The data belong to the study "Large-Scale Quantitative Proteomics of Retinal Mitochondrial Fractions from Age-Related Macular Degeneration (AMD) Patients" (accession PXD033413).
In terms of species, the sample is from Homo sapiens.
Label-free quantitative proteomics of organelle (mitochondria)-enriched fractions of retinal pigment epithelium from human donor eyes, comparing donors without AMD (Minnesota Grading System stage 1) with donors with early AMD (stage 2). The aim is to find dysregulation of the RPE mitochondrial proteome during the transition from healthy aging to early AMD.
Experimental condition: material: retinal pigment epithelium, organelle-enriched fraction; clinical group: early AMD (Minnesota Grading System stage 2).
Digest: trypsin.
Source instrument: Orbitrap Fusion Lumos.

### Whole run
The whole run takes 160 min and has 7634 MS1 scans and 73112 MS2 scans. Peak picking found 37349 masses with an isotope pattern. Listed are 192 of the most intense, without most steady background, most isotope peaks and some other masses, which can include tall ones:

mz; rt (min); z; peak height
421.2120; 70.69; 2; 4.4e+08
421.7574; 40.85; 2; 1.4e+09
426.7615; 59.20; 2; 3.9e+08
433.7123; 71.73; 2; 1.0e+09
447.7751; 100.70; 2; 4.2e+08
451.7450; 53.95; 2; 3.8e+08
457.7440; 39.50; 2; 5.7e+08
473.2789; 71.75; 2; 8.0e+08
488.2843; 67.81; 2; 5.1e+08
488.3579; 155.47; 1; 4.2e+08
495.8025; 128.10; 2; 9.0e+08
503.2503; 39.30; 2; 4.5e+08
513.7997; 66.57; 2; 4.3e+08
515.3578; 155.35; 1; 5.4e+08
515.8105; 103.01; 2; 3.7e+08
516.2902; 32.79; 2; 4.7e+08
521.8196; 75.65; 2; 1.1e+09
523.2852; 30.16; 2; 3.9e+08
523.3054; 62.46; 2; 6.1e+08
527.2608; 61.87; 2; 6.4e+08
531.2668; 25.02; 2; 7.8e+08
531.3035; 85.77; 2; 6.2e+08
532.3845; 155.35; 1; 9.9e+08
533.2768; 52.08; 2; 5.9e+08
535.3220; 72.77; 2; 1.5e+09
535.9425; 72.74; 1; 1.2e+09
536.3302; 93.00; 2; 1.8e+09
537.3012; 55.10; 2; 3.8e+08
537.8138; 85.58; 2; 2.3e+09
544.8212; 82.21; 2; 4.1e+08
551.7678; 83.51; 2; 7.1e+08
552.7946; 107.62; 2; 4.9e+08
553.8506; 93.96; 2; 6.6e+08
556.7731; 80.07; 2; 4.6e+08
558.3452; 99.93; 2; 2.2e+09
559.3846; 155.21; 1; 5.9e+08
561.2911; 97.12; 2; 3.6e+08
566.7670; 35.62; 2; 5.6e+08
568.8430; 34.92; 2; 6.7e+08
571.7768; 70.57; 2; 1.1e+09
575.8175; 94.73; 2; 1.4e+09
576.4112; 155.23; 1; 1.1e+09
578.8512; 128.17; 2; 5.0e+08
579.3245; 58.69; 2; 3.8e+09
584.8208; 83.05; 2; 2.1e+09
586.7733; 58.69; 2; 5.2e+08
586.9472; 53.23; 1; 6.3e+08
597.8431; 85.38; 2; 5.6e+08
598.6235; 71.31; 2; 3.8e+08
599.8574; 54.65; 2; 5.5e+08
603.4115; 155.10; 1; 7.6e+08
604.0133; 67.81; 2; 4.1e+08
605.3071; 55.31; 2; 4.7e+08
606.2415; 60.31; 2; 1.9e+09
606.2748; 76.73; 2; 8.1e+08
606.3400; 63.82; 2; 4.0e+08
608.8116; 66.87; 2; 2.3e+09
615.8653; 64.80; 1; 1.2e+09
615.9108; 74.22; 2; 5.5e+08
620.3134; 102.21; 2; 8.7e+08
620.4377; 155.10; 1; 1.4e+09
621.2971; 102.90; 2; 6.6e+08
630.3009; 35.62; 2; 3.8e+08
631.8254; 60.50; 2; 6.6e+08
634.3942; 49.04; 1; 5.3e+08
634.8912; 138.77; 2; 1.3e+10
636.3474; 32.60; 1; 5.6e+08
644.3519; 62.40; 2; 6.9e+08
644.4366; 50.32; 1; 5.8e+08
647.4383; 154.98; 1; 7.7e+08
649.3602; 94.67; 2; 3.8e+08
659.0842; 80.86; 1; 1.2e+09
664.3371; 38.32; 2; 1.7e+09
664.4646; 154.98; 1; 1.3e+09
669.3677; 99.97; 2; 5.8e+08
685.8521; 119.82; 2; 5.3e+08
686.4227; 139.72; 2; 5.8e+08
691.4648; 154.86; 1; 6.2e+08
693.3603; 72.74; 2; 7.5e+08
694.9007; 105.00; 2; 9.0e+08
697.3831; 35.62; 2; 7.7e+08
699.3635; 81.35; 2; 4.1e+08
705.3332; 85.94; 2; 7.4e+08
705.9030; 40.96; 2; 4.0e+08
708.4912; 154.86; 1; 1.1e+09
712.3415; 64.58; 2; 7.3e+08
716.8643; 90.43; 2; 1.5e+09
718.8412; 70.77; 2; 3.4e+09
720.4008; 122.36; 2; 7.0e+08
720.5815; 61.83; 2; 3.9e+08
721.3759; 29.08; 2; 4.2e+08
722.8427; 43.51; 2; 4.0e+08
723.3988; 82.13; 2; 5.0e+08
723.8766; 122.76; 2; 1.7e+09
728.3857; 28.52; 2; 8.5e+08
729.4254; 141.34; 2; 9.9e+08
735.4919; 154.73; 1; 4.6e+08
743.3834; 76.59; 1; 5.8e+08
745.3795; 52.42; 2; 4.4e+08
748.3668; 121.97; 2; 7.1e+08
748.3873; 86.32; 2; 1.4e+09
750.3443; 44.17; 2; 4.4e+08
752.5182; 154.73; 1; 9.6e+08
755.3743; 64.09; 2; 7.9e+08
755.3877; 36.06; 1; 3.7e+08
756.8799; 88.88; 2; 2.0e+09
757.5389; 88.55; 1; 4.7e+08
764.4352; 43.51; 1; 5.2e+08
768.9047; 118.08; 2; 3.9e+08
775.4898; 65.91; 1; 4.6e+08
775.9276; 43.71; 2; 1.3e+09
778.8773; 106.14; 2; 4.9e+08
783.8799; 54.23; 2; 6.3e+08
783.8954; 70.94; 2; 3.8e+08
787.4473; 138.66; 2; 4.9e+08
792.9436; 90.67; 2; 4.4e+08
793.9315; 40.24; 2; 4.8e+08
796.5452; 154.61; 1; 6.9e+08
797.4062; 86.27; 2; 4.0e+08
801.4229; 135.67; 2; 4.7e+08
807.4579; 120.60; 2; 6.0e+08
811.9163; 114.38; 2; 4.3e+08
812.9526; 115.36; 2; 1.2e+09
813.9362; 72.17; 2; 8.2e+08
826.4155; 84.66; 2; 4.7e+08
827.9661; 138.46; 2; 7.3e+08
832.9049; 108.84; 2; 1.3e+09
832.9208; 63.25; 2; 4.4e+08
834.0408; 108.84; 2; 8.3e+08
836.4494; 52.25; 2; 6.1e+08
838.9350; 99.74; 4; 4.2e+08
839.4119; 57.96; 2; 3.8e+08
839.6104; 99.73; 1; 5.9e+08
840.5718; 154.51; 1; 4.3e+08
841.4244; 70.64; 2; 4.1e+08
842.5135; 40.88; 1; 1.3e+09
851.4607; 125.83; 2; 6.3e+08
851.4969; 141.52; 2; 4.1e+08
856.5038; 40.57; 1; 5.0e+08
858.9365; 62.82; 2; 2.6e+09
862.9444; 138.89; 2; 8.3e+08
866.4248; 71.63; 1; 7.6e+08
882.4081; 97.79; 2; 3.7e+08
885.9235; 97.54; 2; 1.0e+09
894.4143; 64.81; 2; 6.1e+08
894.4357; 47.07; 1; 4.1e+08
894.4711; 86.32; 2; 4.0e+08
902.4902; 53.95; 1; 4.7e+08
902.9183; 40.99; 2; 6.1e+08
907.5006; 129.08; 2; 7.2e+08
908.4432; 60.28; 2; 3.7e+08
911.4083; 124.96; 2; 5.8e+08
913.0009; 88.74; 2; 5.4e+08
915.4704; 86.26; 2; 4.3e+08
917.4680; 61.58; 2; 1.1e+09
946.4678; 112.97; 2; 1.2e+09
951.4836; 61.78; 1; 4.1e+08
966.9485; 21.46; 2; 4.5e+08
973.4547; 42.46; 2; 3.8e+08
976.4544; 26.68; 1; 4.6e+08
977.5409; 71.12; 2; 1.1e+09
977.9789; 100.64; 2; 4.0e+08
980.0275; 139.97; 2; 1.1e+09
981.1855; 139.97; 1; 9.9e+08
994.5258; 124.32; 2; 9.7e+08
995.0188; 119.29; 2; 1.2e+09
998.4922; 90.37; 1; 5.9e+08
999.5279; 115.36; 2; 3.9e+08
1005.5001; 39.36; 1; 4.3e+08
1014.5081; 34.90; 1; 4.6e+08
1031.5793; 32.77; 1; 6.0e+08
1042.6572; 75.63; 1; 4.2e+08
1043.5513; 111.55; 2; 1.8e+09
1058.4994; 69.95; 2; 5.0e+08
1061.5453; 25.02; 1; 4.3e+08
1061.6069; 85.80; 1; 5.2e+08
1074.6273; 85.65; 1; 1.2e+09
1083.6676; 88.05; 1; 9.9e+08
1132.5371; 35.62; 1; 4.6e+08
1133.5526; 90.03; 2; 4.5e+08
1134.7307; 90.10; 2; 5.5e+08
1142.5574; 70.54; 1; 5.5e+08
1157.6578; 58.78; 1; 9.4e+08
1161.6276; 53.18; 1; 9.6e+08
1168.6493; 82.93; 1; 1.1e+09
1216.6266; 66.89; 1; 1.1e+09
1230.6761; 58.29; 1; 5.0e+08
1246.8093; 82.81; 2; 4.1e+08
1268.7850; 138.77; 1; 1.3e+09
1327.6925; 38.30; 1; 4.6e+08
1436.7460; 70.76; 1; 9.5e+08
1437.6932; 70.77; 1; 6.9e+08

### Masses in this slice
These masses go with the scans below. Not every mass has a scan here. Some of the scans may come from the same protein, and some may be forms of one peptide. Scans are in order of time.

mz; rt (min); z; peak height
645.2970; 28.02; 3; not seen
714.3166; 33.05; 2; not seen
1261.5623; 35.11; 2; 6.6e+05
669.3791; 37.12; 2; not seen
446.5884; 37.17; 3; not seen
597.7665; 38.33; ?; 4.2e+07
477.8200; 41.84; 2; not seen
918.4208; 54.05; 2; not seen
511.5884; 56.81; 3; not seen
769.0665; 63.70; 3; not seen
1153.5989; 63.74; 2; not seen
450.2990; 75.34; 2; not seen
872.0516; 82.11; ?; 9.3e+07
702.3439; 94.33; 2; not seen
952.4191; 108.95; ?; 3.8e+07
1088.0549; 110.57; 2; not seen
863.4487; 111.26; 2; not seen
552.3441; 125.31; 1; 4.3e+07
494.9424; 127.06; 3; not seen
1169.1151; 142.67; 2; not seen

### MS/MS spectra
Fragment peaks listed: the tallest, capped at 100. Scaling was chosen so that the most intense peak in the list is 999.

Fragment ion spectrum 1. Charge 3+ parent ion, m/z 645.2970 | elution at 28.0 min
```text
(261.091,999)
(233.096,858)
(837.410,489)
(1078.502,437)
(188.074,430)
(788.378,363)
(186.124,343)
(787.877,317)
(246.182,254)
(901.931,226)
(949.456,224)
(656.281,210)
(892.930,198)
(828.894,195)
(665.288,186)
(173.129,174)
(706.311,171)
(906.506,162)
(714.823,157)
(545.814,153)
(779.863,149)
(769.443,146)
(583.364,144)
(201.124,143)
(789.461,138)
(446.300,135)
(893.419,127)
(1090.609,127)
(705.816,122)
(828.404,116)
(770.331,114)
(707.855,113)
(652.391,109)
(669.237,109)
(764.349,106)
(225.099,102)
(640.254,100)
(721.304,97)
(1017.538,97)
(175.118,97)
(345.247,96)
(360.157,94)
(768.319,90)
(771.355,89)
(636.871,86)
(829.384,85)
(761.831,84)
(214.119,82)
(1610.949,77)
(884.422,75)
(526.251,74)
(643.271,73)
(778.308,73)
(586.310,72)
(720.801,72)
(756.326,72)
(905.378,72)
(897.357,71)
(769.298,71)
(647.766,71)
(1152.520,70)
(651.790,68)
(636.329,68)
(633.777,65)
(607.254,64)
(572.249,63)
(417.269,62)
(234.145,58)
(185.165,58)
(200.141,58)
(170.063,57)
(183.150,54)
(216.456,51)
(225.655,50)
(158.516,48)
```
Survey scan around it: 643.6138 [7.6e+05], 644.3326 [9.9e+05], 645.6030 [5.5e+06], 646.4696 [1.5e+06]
Sequence: MEVC[Carbamidomethyl]ENHQHWHTVVK
Conf.: very strong, 99%
Protein: Amyloid beta precursor like protein 2 (APLP2, Q06481)
Matched peaks: 246.182 y2; 345.247 y3; 173.129 y3^2; 446.300 y4; 583.364 y5; 769.443 y6; 906.506 y7; 586.310 y9^2; 707.855 y11^2; 787.877 y12^2; 837.410 y13^2; 901.931 y14^2; 261.091 b2; 360.157 b3; 1017.538 y8-NH3; 828.404 y13-H2O^2; 828.894 y13-NH3^2; 892.930 y14-H2O^2; 893.419 y14-NH3^2; 233.096 a2; 201.124 internal-TV; 788.378 y12^2 isotope

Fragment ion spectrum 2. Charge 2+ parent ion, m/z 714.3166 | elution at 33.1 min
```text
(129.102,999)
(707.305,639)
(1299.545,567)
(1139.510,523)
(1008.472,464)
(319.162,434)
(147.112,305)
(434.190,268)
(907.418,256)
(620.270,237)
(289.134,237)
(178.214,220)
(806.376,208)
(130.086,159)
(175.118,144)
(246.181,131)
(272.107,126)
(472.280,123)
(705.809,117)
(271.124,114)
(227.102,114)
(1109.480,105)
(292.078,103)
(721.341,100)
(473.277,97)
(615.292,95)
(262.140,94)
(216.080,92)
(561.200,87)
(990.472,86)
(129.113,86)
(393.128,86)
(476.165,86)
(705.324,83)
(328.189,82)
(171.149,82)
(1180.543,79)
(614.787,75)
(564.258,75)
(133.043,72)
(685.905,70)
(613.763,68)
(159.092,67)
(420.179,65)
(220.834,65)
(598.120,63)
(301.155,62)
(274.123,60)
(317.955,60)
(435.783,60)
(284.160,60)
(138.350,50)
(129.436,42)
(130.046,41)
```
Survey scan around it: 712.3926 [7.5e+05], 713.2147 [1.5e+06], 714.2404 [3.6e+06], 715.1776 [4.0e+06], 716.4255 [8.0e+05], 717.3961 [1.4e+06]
Sequence: KC[Carbamidomethyl]MTTVSWDGDK
Conf.: very strong, 99%
Protein: Retinol-binding protein 1 (RBP1, P09455)
Matched peaks: 147.112 y1; 262.140 y2; 319.162 y3; 434.190 y4; 620.270 y5; 707.305 y6; 806.376 y7; 907.418 y8; 1008.472 y9; 1139.510 y10; 1299.545 y11; 289.134 b2; 420.179 b3; 721.341 b6; 1109.480 b9; 129.102 y1-H2O; 130.086 y1-NH3; 301.155 y3-H2O; 271.124 b2-H2O; 272.107 b2-NH3; 705.324 p-H2O^2; 705.809 p-NH3^2; 292.078 internal-C[Carbamidomethyl]M; 393.128 internal-C[Carbamidomethyl]MT; 133.043 immonium C(cam); 159.092 immonium W

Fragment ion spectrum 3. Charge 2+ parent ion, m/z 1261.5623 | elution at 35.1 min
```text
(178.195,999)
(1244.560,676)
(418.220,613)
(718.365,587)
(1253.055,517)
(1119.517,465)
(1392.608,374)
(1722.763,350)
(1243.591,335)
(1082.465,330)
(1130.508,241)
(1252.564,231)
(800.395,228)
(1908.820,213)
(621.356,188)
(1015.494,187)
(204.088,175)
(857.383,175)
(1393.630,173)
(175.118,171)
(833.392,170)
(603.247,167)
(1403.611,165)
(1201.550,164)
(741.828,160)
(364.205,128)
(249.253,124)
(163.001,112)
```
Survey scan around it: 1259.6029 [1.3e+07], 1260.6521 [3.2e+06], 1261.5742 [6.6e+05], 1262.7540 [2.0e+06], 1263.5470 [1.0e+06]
Sequence: KTEPSAWSQDTGDANTN[Deamidated]GKDWGR
Conf.: strong, 90%
Protein: Protein LYRIC (MTDH, Q86UE4)
Matched peaks: 175.118 y1; 418.220 y3; 718.365 y6; 833.392 y7; 1119.517 y10; 1392.608 y13; 1722.763 y16; 1908.820 y17; 1082.465 y20^2; 800.395 b7; 1015.494 b9; 1130.508 b10; 1403.611 b13; 1252.564 p-H2O^2; 1253.055 p-NH3^2

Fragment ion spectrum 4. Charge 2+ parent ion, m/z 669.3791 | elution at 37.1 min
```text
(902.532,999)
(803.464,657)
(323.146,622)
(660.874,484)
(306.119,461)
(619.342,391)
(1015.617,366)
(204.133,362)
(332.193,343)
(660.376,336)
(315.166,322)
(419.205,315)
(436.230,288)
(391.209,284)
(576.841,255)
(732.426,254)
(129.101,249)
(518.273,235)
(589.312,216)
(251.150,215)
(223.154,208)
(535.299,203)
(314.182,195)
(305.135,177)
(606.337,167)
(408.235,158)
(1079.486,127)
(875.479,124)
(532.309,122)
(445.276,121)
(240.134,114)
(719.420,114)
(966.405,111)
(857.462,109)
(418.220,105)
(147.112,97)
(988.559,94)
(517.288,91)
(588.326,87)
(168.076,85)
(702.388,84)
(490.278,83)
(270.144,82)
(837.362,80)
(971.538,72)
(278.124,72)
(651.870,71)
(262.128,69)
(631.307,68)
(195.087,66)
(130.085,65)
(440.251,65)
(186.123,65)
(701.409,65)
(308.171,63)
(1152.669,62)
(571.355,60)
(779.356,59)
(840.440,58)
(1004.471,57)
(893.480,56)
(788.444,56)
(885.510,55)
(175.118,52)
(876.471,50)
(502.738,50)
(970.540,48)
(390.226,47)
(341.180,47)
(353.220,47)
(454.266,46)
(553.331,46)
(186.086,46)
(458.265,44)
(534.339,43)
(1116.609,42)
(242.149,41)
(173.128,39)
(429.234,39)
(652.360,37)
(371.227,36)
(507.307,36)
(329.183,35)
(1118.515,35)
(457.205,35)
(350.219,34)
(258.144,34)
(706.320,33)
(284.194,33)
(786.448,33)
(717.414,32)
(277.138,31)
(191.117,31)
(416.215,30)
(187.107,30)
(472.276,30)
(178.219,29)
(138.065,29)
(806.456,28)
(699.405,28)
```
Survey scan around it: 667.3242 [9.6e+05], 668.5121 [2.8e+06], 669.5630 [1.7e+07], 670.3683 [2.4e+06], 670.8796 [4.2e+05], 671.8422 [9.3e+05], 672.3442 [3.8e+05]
Sequence: QGHIVAISSIQGK
Conf.: very strong, 99%
Protein: Dehydrogenase/reductase SDR family member 7B (DHRS7B, Q6IAN0)
Matched peaks: 147.112 y1; 204.133 y2; 332.193 y3; 445.276 y4; 532.309 y5; 619.342 y6; 732.426 y7; 803.464 y8; 902.532 y9; 1015.617 y10; 1152.669 y11; 576.841 y11^2; 186.086 b2; 323.146 b3; 436.230 b4; 535.299 b5; 606.337 b6; 719.420 b7; 806.456 b8; 893.480 b9; 129.101 y1-H2O; 130.085 y1-NH3; 186.123 y2-H2O; 187.107 y2-NH3; 314.182 y3-H2O; 315.166 y3-NH3; 885.510 y9-NH3; 168.076 b2-H2O; 305.135 b3-H2O; 306.119 b3-NH3; 418.220 b4-H2O; 419.205 b4-NH3; 517.288 b5-H2O; 518.273 b5-NH3; 588.326 b6-H2O; 589.312 b6-NH3; 701.409 b7-H2O; 702.388 b7-NH3; 788.444 b8-H2O; 875.479 b9-H2O; 988.559 b10-H2O; 1116.609 b11-H2O; 408.235 a4; 507.307 a5; 660.376 p-H2O^2; 660.874 p-NH3^2; 195.087 internal-GH; 223.154 internal-HI-CO; 242.149 internal-IQ; 251.150 internal-HI; 284.194 internal-IVA; 308.171 internal-GHI; 329.183 internal-SIQ; 350.219 internal-HIV; 371.227 internal-VAIS; 416.215 internal-SSIQ

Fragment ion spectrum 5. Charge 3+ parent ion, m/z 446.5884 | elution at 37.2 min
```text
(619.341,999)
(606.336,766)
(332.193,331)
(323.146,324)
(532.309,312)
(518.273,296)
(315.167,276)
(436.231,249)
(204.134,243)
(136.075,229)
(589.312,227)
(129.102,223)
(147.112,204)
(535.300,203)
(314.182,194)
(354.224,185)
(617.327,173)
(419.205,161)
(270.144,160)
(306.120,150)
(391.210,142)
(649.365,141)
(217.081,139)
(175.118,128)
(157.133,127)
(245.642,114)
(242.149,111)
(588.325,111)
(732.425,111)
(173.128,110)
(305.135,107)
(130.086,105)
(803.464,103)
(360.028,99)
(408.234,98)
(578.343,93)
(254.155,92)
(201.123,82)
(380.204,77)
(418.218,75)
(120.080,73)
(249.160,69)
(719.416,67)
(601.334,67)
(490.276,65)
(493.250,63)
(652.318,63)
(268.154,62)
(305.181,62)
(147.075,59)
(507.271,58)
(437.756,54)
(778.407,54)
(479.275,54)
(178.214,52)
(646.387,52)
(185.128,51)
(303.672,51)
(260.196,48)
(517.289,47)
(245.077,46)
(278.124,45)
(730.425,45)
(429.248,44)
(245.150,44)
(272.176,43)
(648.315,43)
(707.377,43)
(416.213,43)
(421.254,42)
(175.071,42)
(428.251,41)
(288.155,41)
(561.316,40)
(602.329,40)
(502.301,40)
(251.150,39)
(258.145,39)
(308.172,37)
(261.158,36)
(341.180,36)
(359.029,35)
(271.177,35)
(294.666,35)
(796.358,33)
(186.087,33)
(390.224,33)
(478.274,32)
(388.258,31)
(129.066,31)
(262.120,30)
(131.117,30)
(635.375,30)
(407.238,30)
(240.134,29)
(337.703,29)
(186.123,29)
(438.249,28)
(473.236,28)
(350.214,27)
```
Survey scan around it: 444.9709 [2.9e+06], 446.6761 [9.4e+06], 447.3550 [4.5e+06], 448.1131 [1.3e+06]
Same neutral mass as scan 4, at another charge and at about the same time. Shared peaks include that scan's b7, y1, y2, y3, y5, y6, y7 and y8.
Sequence: QGHIVAISSIQGK
Conf.: very strong, 99%
Protein: Dehydrogenase/reductase SDR family member 7B (DHRS7B, Q6IAN0)
Matched peaks: 147.112 y1; 204.134 y2; 332.193 y3; 532.309 y5; 619.341 y6; 732.425 y7; 803.464 y8; 186.087 b2; 323.146 b3; 436.231 b4; 535.300 b5; 268.154 b5^2; 606.336 b6; 303.672 b6^2; 719.416 b7; 129.102 y1-H2O; 130.086 y1-NH3; 186.123 y2-H2O; 314.182 y3-H2O; 315.167 y3-NH3; 428.251 y4-NH3; 258.145 y5-NH3^2; 601.334 y6-H2O; 305.135 b3-H2O; 306.120 b3-NH3; 418.218 b4-H2O; 419.205 b4-NH3; 517.289 b5-H2O; 518.273 b5-NH3; 588.325 b6-H2O; 589.312 b6-NH3; 294.666 b6-H2O^2; 408.234 a4; 578.343 a6; 147.075 internal-SS-CO; 157.133 internal-AI-CO; 173.128 internal-IS-CO; 175.071 internal-SS; 185.128 internal-AI; 201.123 internal-IS; 242.149 internal-IQ; 251.150 internal-HI; 270.144 internal-ISS-H2O; 288.155 internal-ISS; 308.172 internal-GHI; 407.238 internal-GHIV; 416.213 internal-SSIQ; 421.254 internal-HIVA

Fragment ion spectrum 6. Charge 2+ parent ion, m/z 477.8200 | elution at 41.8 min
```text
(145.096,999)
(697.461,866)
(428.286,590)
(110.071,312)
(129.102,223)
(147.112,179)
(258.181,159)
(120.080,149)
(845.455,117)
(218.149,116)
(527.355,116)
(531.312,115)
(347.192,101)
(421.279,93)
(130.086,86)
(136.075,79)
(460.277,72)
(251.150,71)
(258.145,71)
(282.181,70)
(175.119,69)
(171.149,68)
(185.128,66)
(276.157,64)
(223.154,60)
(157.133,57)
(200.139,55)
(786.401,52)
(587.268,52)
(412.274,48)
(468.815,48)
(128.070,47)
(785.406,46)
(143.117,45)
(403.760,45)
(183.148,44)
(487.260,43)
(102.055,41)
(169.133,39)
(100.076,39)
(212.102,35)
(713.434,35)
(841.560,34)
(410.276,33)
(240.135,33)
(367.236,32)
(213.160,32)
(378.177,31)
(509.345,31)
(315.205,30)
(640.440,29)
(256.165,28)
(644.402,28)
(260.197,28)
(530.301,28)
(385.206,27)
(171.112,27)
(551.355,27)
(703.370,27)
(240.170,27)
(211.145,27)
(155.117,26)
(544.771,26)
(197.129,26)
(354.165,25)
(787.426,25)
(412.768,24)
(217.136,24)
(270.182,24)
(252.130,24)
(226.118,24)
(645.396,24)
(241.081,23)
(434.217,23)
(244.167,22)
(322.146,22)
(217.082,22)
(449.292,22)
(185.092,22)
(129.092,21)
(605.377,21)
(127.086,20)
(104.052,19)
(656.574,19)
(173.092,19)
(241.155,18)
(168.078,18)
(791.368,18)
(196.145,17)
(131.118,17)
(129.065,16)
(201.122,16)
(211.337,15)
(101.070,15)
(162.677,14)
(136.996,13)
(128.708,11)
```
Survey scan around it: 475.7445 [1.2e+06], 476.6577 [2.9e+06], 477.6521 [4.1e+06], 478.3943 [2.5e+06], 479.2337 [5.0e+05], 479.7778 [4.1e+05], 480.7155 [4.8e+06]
Sequence: LSKVAPVLK
Conf.: weak, 45%
Close rivals: LSKVAPVIK (weak, 45%)
Protein: Cysteine sulfinic acid decarboxylase (CSAD, Q9Y600) (or a close relative)
Matched peaks, assuming the first: 147.112 y1; 260.197 y2; 527.355 y5; 841.560 y8; 421.279 y8^2; 201.122 b2; 428.286 b4; 129.102 y1-H2O; 130.086 y1-NH3; 412.274 y8-H2O^2; 412.768 y8-NH3^2; 410.276 b4-H2O; 468.815 p-H2O^2
Apparently also in the isolation window: VVKEEEAIALAEK, 3+, precursor 476.94. Ions: 276.157 y2; 347.192 y3; 460.277 y4; 531.312 y5; 785.406 b7

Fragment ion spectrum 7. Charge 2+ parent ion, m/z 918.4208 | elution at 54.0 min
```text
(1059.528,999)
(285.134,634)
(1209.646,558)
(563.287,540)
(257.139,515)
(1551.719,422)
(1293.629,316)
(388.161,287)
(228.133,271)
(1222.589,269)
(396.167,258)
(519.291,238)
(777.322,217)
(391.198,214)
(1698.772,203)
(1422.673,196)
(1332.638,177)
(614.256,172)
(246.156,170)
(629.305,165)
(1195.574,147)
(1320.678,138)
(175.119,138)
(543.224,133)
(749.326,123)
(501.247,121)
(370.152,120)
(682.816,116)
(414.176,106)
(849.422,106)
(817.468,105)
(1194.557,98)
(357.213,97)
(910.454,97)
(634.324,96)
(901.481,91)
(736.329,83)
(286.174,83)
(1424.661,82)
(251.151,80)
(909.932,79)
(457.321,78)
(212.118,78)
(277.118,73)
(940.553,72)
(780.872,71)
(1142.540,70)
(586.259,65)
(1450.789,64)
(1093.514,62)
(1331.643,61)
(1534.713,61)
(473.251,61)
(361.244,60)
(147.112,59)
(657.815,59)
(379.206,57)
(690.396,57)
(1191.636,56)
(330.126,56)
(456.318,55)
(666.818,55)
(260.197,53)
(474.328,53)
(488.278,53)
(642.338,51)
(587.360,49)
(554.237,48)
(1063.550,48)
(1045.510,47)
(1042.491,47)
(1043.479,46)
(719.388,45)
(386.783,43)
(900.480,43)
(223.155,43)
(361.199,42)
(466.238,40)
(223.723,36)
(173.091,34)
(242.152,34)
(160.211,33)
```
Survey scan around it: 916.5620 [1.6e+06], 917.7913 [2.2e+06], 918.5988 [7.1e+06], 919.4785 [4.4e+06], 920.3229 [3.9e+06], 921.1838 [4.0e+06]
Sequence: HFEEAYPNC[Carbamidomethyl]TVLEAR
Conf.: very strong, 99%
Protein: Mechanosensitive cation channel TMEM63B (TMEM63B, Q5T3F8)
Matched peaks: 175.119 y1; 246.156 y2; 488.278 y4; 587.360 y5; 1059.528 y9; 1222.589 y10; 1293.629 y11; 1422.673 y12; 1551.719 y13; 1698.772 y14; 285.134 b2; 414.176 b3; 543.224 b4; 614.256 b5; 777.322 b6; 1042.491 y9-NH3; 396.167 b3-H2O; 257.139 a2; 586.259 a5; 749.326 a6; 277.118 internal-FE

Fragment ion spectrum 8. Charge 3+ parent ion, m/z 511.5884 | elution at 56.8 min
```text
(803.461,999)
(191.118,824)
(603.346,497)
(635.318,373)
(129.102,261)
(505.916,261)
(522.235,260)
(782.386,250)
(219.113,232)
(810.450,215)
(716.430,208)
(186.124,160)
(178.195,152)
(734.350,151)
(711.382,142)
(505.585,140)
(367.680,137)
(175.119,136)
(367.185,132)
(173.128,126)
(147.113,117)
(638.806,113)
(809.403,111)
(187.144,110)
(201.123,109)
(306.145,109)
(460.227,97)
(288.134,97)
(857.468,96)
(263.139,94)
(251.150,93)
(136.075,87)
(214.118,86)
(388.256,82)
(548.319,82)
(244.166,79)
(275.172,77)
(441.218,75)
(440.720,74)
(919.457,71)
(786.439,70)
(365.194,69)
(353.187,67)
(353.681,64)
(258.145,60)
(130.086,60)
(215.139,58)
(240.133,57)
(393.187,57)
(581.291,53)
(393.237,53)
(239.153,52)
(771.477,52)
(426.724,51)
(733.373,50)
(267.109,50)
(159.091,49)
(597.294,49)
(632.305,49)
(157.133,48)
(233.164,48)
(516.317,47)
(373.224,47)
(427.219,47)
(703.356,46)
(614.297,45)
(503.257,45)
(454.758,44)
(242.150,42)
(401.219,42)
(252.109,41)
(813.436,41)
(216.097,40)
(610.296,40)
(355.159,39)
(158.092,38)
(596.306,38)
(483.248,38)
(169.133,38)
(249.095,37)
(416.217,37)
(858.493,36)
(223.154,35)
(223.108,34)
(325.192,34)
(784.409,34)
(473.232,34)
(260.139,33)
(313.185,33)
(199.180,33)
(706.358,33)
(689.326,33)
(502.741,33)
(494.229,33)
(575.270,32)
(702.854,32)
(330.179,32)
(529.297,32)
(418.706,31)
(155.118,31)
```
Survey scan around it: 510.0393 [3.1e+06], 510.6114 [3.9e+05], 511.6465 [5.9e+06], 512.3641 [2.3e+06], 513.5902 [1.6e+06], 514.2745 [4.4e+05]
Sequence: QKDIEHFLEMSR
Conf.: very strong, 99%
Protein: Striatin-interacting protein 2 (STRIP2, Q9ULQ0)
Matched peaks: 175.119 y1; 393.187 y3; 522.235 y4; 635.318 y5; 782.386 y6; 919.457 y7; 460.227 y7^2; 581.291 y9^2; 638.806 y10^2; 702.854 y11^2; 158.092 y1-NH3; 239.153 b2-H2O; 240.133 b2-NH3; 355.159 b3-NH3; 596.306 b5-H2O; 597.294 b5-NH3; 733.373 b6-H2O; 734.350 b6-NH3; 367.185 b6-H2O^2; 367.680 b6-NH3^2; 440.720 b7-H2O^2; 441.218 b7-NH3^2; 505.585 p-H2O^3; 505.916 p-NH3^3; 703.356 y11^2 isotope
Apparently also in the isolation window: AFSISQLQK, 2+, precursor 511.29. Ions: 147.113 y1; 219.113 b2; 275.172 y2; 306.145 b3; 388.256 y3; 516.317 y4; 603.346 y5; 716.430 y6; 803.461 y7

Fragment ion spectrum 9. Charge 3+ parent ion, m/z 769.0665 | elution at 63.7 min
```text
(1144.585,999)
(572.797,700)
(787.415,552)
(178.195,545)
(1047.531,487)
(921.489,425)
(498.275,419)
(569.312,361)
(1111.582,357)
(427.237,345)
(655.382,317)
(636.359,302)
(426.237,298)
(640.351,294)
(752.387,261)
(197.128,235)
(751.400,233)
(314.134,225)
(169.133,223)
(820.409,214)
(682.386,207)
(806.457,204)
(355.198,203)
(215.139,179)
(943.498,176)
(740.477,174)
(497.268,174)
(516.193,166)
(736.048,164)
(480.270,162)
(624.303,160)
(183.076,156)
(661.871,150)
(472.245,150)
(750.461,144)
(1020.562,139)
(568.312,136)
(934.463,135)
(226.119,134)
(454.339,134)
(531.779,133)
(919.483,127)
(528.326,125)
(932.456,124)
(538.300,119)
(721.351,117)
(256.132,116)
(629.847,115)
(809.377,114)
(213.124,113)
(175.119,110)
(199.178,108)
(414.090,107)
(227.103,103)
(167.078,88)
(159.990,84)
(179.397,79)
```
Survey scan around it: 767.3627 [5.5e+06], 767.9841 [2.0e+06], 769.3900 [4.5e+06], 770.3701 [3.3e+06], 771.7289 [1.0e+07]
Sequence: VPVNWSHVNKPPYPALGGNMK
Conf.: strong, 90%
Protein: Plastin-1 (PLS1, Q14651)
Matched peaks: 787.415 y8; 1047.531 y10; 1144.585 y11; 572.797 y11^2; 736.048 y20^3; 197.128 b2; 820.409 b7; 919.483 b8; 629.847 b11^2; 169.133 a2

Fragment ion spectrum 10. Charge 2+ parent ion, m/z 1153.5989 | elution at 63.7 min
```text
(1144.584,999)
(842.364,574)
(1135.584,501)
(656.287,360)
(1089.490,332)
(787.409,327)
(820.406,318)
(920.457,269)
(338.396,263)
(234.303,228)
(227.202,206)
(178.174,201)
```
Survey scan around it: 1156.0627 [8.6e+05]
Sequence: VPVNWSHVNKPPYPALGGNMK selected as M+1
Conf.: weak, 60%
Close rivals: something unlisted (weak, 40%)
Protein: Plastin-1 (PLS1, Q14651), if the peptide is right
Matched peaks: 787.409 y8; 1144.584 y11; 820.406 b7

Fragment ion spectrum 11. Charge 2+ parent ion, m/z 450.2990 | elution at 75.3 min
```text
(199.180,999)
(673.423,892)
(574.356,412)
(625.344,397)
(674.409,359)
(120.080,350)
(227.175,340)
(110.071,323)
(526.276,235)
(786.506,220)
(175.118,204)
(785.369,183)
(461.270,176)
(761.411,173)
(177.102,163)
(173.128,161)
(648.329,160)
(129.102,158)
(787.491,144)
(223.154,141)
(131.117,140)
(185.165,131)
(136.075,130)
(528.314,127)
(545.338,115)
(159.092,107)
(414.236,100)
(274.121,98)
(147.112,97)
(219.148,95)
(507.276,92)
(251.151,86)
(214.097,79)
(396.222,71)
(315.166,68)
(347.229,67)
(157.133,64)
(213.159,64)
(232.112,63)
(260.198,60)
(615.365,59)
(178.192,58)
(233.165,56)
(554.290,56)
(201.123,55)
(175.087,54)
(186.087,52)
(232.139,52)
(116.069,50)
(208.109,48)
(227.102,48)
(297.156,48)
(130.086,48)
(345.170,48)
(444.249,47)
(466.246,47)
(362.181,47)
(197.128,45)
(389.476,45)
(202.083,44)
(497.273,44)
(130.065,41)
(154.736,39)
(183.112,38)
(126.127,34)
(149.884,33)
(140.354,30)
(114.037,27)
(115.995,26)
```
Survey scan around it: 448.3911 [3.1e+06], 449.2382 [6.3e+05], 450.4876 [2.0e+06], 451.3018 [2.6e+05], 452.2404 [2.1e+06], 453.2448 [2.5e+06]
Sequence: LIVLNSLK
Conf.: weak, 50%
Close rivals: LLVLNSLK (weak, 50%)
Protein: Volume-regulated anion channel subunit LRRC8A (LRRC8A, Q8IWT6) (or a close relative)
Matched peaks, assuming the first: 147.112 y1; 260.198 y2; 347.229 y3; 461.270 y4; 574.356 y5; 673.423 y6; 786.506 y7; 227.175 b2; 129.102 y1-H2O; 130.086 y1-NH3; 444.249 y4-NH3; 199.180 a2; 297.156 internal-LNS-H2O; 315.166 internal-LNS; 414.236 internal-VLNS

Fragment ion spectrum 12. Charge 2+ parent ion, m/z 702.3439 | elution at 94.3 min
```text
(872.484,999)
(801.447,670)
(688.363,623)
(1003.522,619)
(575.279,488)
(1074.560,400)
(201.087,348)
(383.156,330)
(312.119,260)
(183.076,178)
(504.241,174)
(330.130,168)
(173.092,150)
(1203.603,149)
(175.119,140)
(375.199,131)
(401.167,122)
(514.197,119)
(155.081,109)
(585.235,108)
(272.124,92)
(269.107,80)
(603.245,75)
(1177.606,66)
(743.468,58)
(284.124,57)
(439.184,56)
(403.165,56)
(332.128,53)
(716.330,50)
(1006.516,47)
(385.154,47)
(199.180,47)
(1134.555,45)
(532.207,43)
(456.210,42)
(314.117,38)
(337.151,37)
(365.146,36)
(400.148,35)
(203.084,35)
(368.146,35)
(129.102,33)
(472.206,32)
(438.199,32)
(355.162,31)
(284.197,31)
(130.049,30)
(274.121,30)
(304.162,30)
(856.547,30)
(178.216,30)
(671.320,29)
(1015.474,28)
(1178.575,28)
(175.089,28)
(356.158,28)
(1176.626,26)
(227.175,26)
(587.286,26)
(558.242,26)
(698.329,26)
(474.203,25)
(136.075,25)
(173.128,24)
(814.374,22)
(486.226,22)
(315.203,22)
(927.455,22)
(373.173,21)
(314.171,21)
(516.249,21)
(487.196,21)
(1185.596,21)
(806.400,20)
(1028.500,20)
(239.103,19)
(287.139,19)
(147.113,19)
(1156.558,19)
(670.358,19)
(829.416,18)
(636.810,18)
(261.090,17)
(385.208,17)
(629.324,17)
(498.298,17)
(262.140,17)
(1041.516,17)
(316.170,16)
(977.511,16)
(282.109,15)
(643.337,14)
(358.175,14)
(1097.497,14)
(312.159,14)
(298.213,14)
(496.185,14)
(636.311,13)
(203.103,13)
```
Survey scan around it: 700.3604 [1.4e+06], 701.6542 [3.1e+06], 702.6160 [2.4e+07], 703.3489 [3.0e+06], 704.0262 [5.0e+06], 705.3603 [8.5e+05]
Sequence: EAEAMALLAEAER
Conf.: very strong, 99%
Protein: Alpha-soluble NSF attachment protein (NAPA, P54920)
Matched peaks: 175.119 y1; 304.162 y2; 375.199 y3; 504.241 y4; 575.279 y5; 688.363 y6; 801.447 y7; 872.484 y8; 1003.522 y9; 1074.560 y10; 1203.603 y11; 201.087 b2; 330.130 b3; 401.167 b4; 532.207 b5; 603.245 b6; 716.330 b7; 829.416 b8; 287.139 y2-NH3; 358.175 y3-NH3; 486.226 y4-H2O; 670.358 y6-H2O; 1185.596 y11-H2O; 183.076 b2-H2O; 312.119 b3-H2O; 383.156 b4-H2O; 514.197 b5-H2O; 585.235 b6-H2O; 173.092 a2; 373.173 a4; 175.089 internal-AM-CO; 199.180 internal-LL-CO; 203.084 internal-AM; 227.175 internal-LL; 272.124 internal-AEA; 274.121 internal-AMA; 298.213 internal-ALL; 314.117 internal-EAM-H2O; 314.171 internal-LAE; 316.170 internal-MAL; 332.128 internal-EAM; 385.208 internal-LAEA; 403.165 internal-AEAM

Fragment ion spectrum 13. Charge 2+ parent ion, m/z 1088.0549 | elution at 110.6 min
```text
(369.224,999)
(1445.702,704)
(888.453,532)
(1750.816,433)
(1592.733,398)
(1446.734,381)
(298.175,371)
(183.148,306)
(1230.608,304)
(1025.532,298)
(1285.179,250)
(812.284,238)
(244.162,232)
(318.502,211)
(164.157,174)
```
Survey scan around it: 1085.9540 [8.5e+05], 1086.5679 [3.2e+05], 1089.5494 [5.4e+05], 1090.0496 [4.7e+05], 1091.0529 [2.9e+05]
Sequence: LTPISAFSQDNIYEVQPPR
Conf.: strong, 90%
Protein: Polyphosphoinositide phosphatase (FIG4, Q92562)
Matched peaks: 369.224 y3; 888.453 y7; 1230.608 y10; 1445.702 y12; 1750.816 y15; 298.175 internal-PIS

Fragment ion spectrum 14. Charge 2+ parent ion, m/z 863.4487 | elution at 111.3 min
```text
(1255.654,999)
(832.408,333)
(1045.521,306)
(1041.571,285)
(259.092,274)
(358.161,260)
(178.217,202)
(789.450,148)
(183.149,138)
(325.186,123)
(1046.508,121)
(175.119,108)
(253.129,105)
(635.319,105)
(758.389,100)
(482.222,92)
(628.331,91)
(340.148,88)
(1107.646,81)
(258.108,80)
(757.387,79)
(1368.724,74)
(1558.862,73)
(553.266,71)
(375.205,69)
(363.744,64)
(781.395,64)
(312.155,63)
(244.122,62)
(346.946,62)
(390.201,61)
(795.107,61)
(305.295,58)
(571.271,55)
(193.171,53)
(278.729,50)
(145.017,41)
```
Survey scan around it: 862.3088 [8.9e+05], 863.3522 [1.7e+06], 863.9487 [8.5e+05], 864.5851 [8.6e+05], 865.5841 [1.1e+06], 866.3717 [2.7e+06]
Sequence: EEVLPINVGMLNGGQR
Conf.: strong, 90%
Protein: Triacylglycerol hydrolase DDHD2 (DDHD2, O94830)
Matched peaks: 175.119 y1; 832.408 y8; 1045.521 y10; 1255.654 y12; 628.331 y12^2; 259.092 b2; 358.161 b3; 340.148 b3-H2O; 325.186 internal-PIN

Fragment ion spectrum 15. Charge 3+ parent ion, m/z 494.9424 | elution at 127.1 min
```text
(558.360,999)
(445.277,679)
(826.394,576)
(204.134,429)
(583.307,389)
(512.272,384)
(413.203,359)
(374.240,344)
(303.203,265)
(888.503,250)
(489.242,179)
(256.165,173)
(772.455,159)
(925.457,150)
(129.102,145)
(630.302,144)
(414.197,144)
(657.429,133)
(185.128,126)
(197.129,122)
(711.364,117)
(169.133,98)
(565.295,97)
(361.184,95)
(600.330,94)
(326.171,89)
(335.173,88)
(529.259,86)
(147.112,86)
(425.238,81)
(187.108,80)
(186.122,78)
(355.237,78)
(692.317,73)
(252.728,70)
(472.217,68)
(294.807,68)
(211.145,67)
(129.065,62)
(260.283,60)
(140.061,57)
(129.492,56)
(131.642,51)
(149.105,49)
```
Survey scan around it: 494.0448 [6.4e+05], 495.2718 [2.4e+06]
Sequence: SPVEVAQDVLAAVGK
Conf.: strong, 95%
Protein: Dehydrogenase/reductase SDR family member 7B (DHRS7B, Q6IAN0)
Matched peaks: 147.112 y1; 204.134 y2; 303.203 y3; 374.240 y4; 445.277 y5; 558.360 y6; 657.429 y7; 772.455 y8; 600.330 y12^2; 413.203 b4; 512.272 b5; 583.307 b6; 711.364 b7; 826.394 b8; 925.457 b9; 129.102 y1-H2O; 186.122 y2-H2O; 187.108 y2-NH3; 565.295 b6-H2O; 256.165 a3; 169.133 internal-PV-CO; 185.128 internal-LA; 197.129 internal-PV; 326.171 internal-PVE; 414.197 internal-VAQD; 425.238 internal-PVEV

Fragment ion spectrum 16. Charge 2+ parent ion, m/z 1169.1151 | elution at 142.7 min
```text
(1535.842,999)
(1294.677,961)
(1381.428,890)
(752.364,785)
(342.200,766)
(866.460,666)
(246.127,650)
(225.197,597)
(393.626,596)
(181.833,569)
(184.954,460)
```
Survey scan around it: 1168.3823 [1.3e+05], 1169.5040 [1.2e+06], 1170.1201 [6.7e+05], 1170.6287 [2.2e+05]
Sequence: LIDMLSEAGLSVIETTSFVSPK
Conf.: weak, 60%
Close rivals: something unlisted (weak, 40%)
Protein: Hydroxymethylglutaryl-CoA lyase, mitochondrial (HMGCL, P35914), if the peptide is right
Matched peaks: 866.460 y8; 1294.677 y12; 1535.842 y15; 342.200 b3

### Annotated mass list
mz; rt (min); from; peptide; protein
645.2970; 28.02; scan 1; MEVC[Carbamidomethyl]ENHQHWHTVVK; APLP2
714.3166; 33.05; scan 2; KC[Carbamidomethyl]MTTVSWDGDK; RBP1
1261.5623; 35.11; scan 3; KTEPSAWSQDTGDANTN[Deamidated]GKDWGR; MTDH
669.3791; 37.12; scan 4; QGHIVAISSIQGK; DHRS7B
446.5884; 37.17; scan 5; QGHIVAISSIQGK; DHRS7B
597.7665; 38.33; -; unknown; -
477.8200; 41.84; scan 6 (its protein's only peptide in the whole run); LSKVAPVLK (I or L uncertain); CSAD (or a close relative) (rests on one peptide)
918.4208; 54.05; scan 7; HFEEAYPNC[Carbamidomethyl]TVLEAR; TMEM63B
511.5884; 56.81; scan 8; QKDIEHFLEMSR; STRIP2
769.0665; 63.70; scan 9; VPVNWSHVNKPPYPALGGNMK; PLS1
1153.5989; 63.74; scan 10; VPVNWSHVNKPPYPALGGNMK selected as M+1 (uncertain); PLS1, if the peptide is right
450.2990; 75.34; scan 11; LIVLNSLK (I or L uncertain); LRRC8A (or a close relative)
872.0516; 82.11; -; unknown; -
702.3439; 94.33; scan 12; EAEAMALLAEAER; NAPA
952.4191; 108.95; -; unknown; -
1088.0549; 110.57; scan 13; LTPISAFSQDNIYEVQPPR; FIG4
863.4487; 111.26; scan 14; EEVLPINVGMLNGGQR; DDHD2
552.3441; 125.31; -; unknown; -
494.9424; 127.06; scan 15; SPVEVAQDVLAAVGK; DHRS7B
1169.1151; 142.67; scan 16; LIDMLSEAGLSVIETTSFVSPK (uncertain); HMGCL, if the peptide is right

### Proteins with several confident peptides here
- Scans 4, 5 and 15: 2 peptides of Dehydrogenase/reductase SDR family member 7B (DHRS7B, Q6IAN0). These scans cover residues 186-198 and 268-282 of its 325 residues.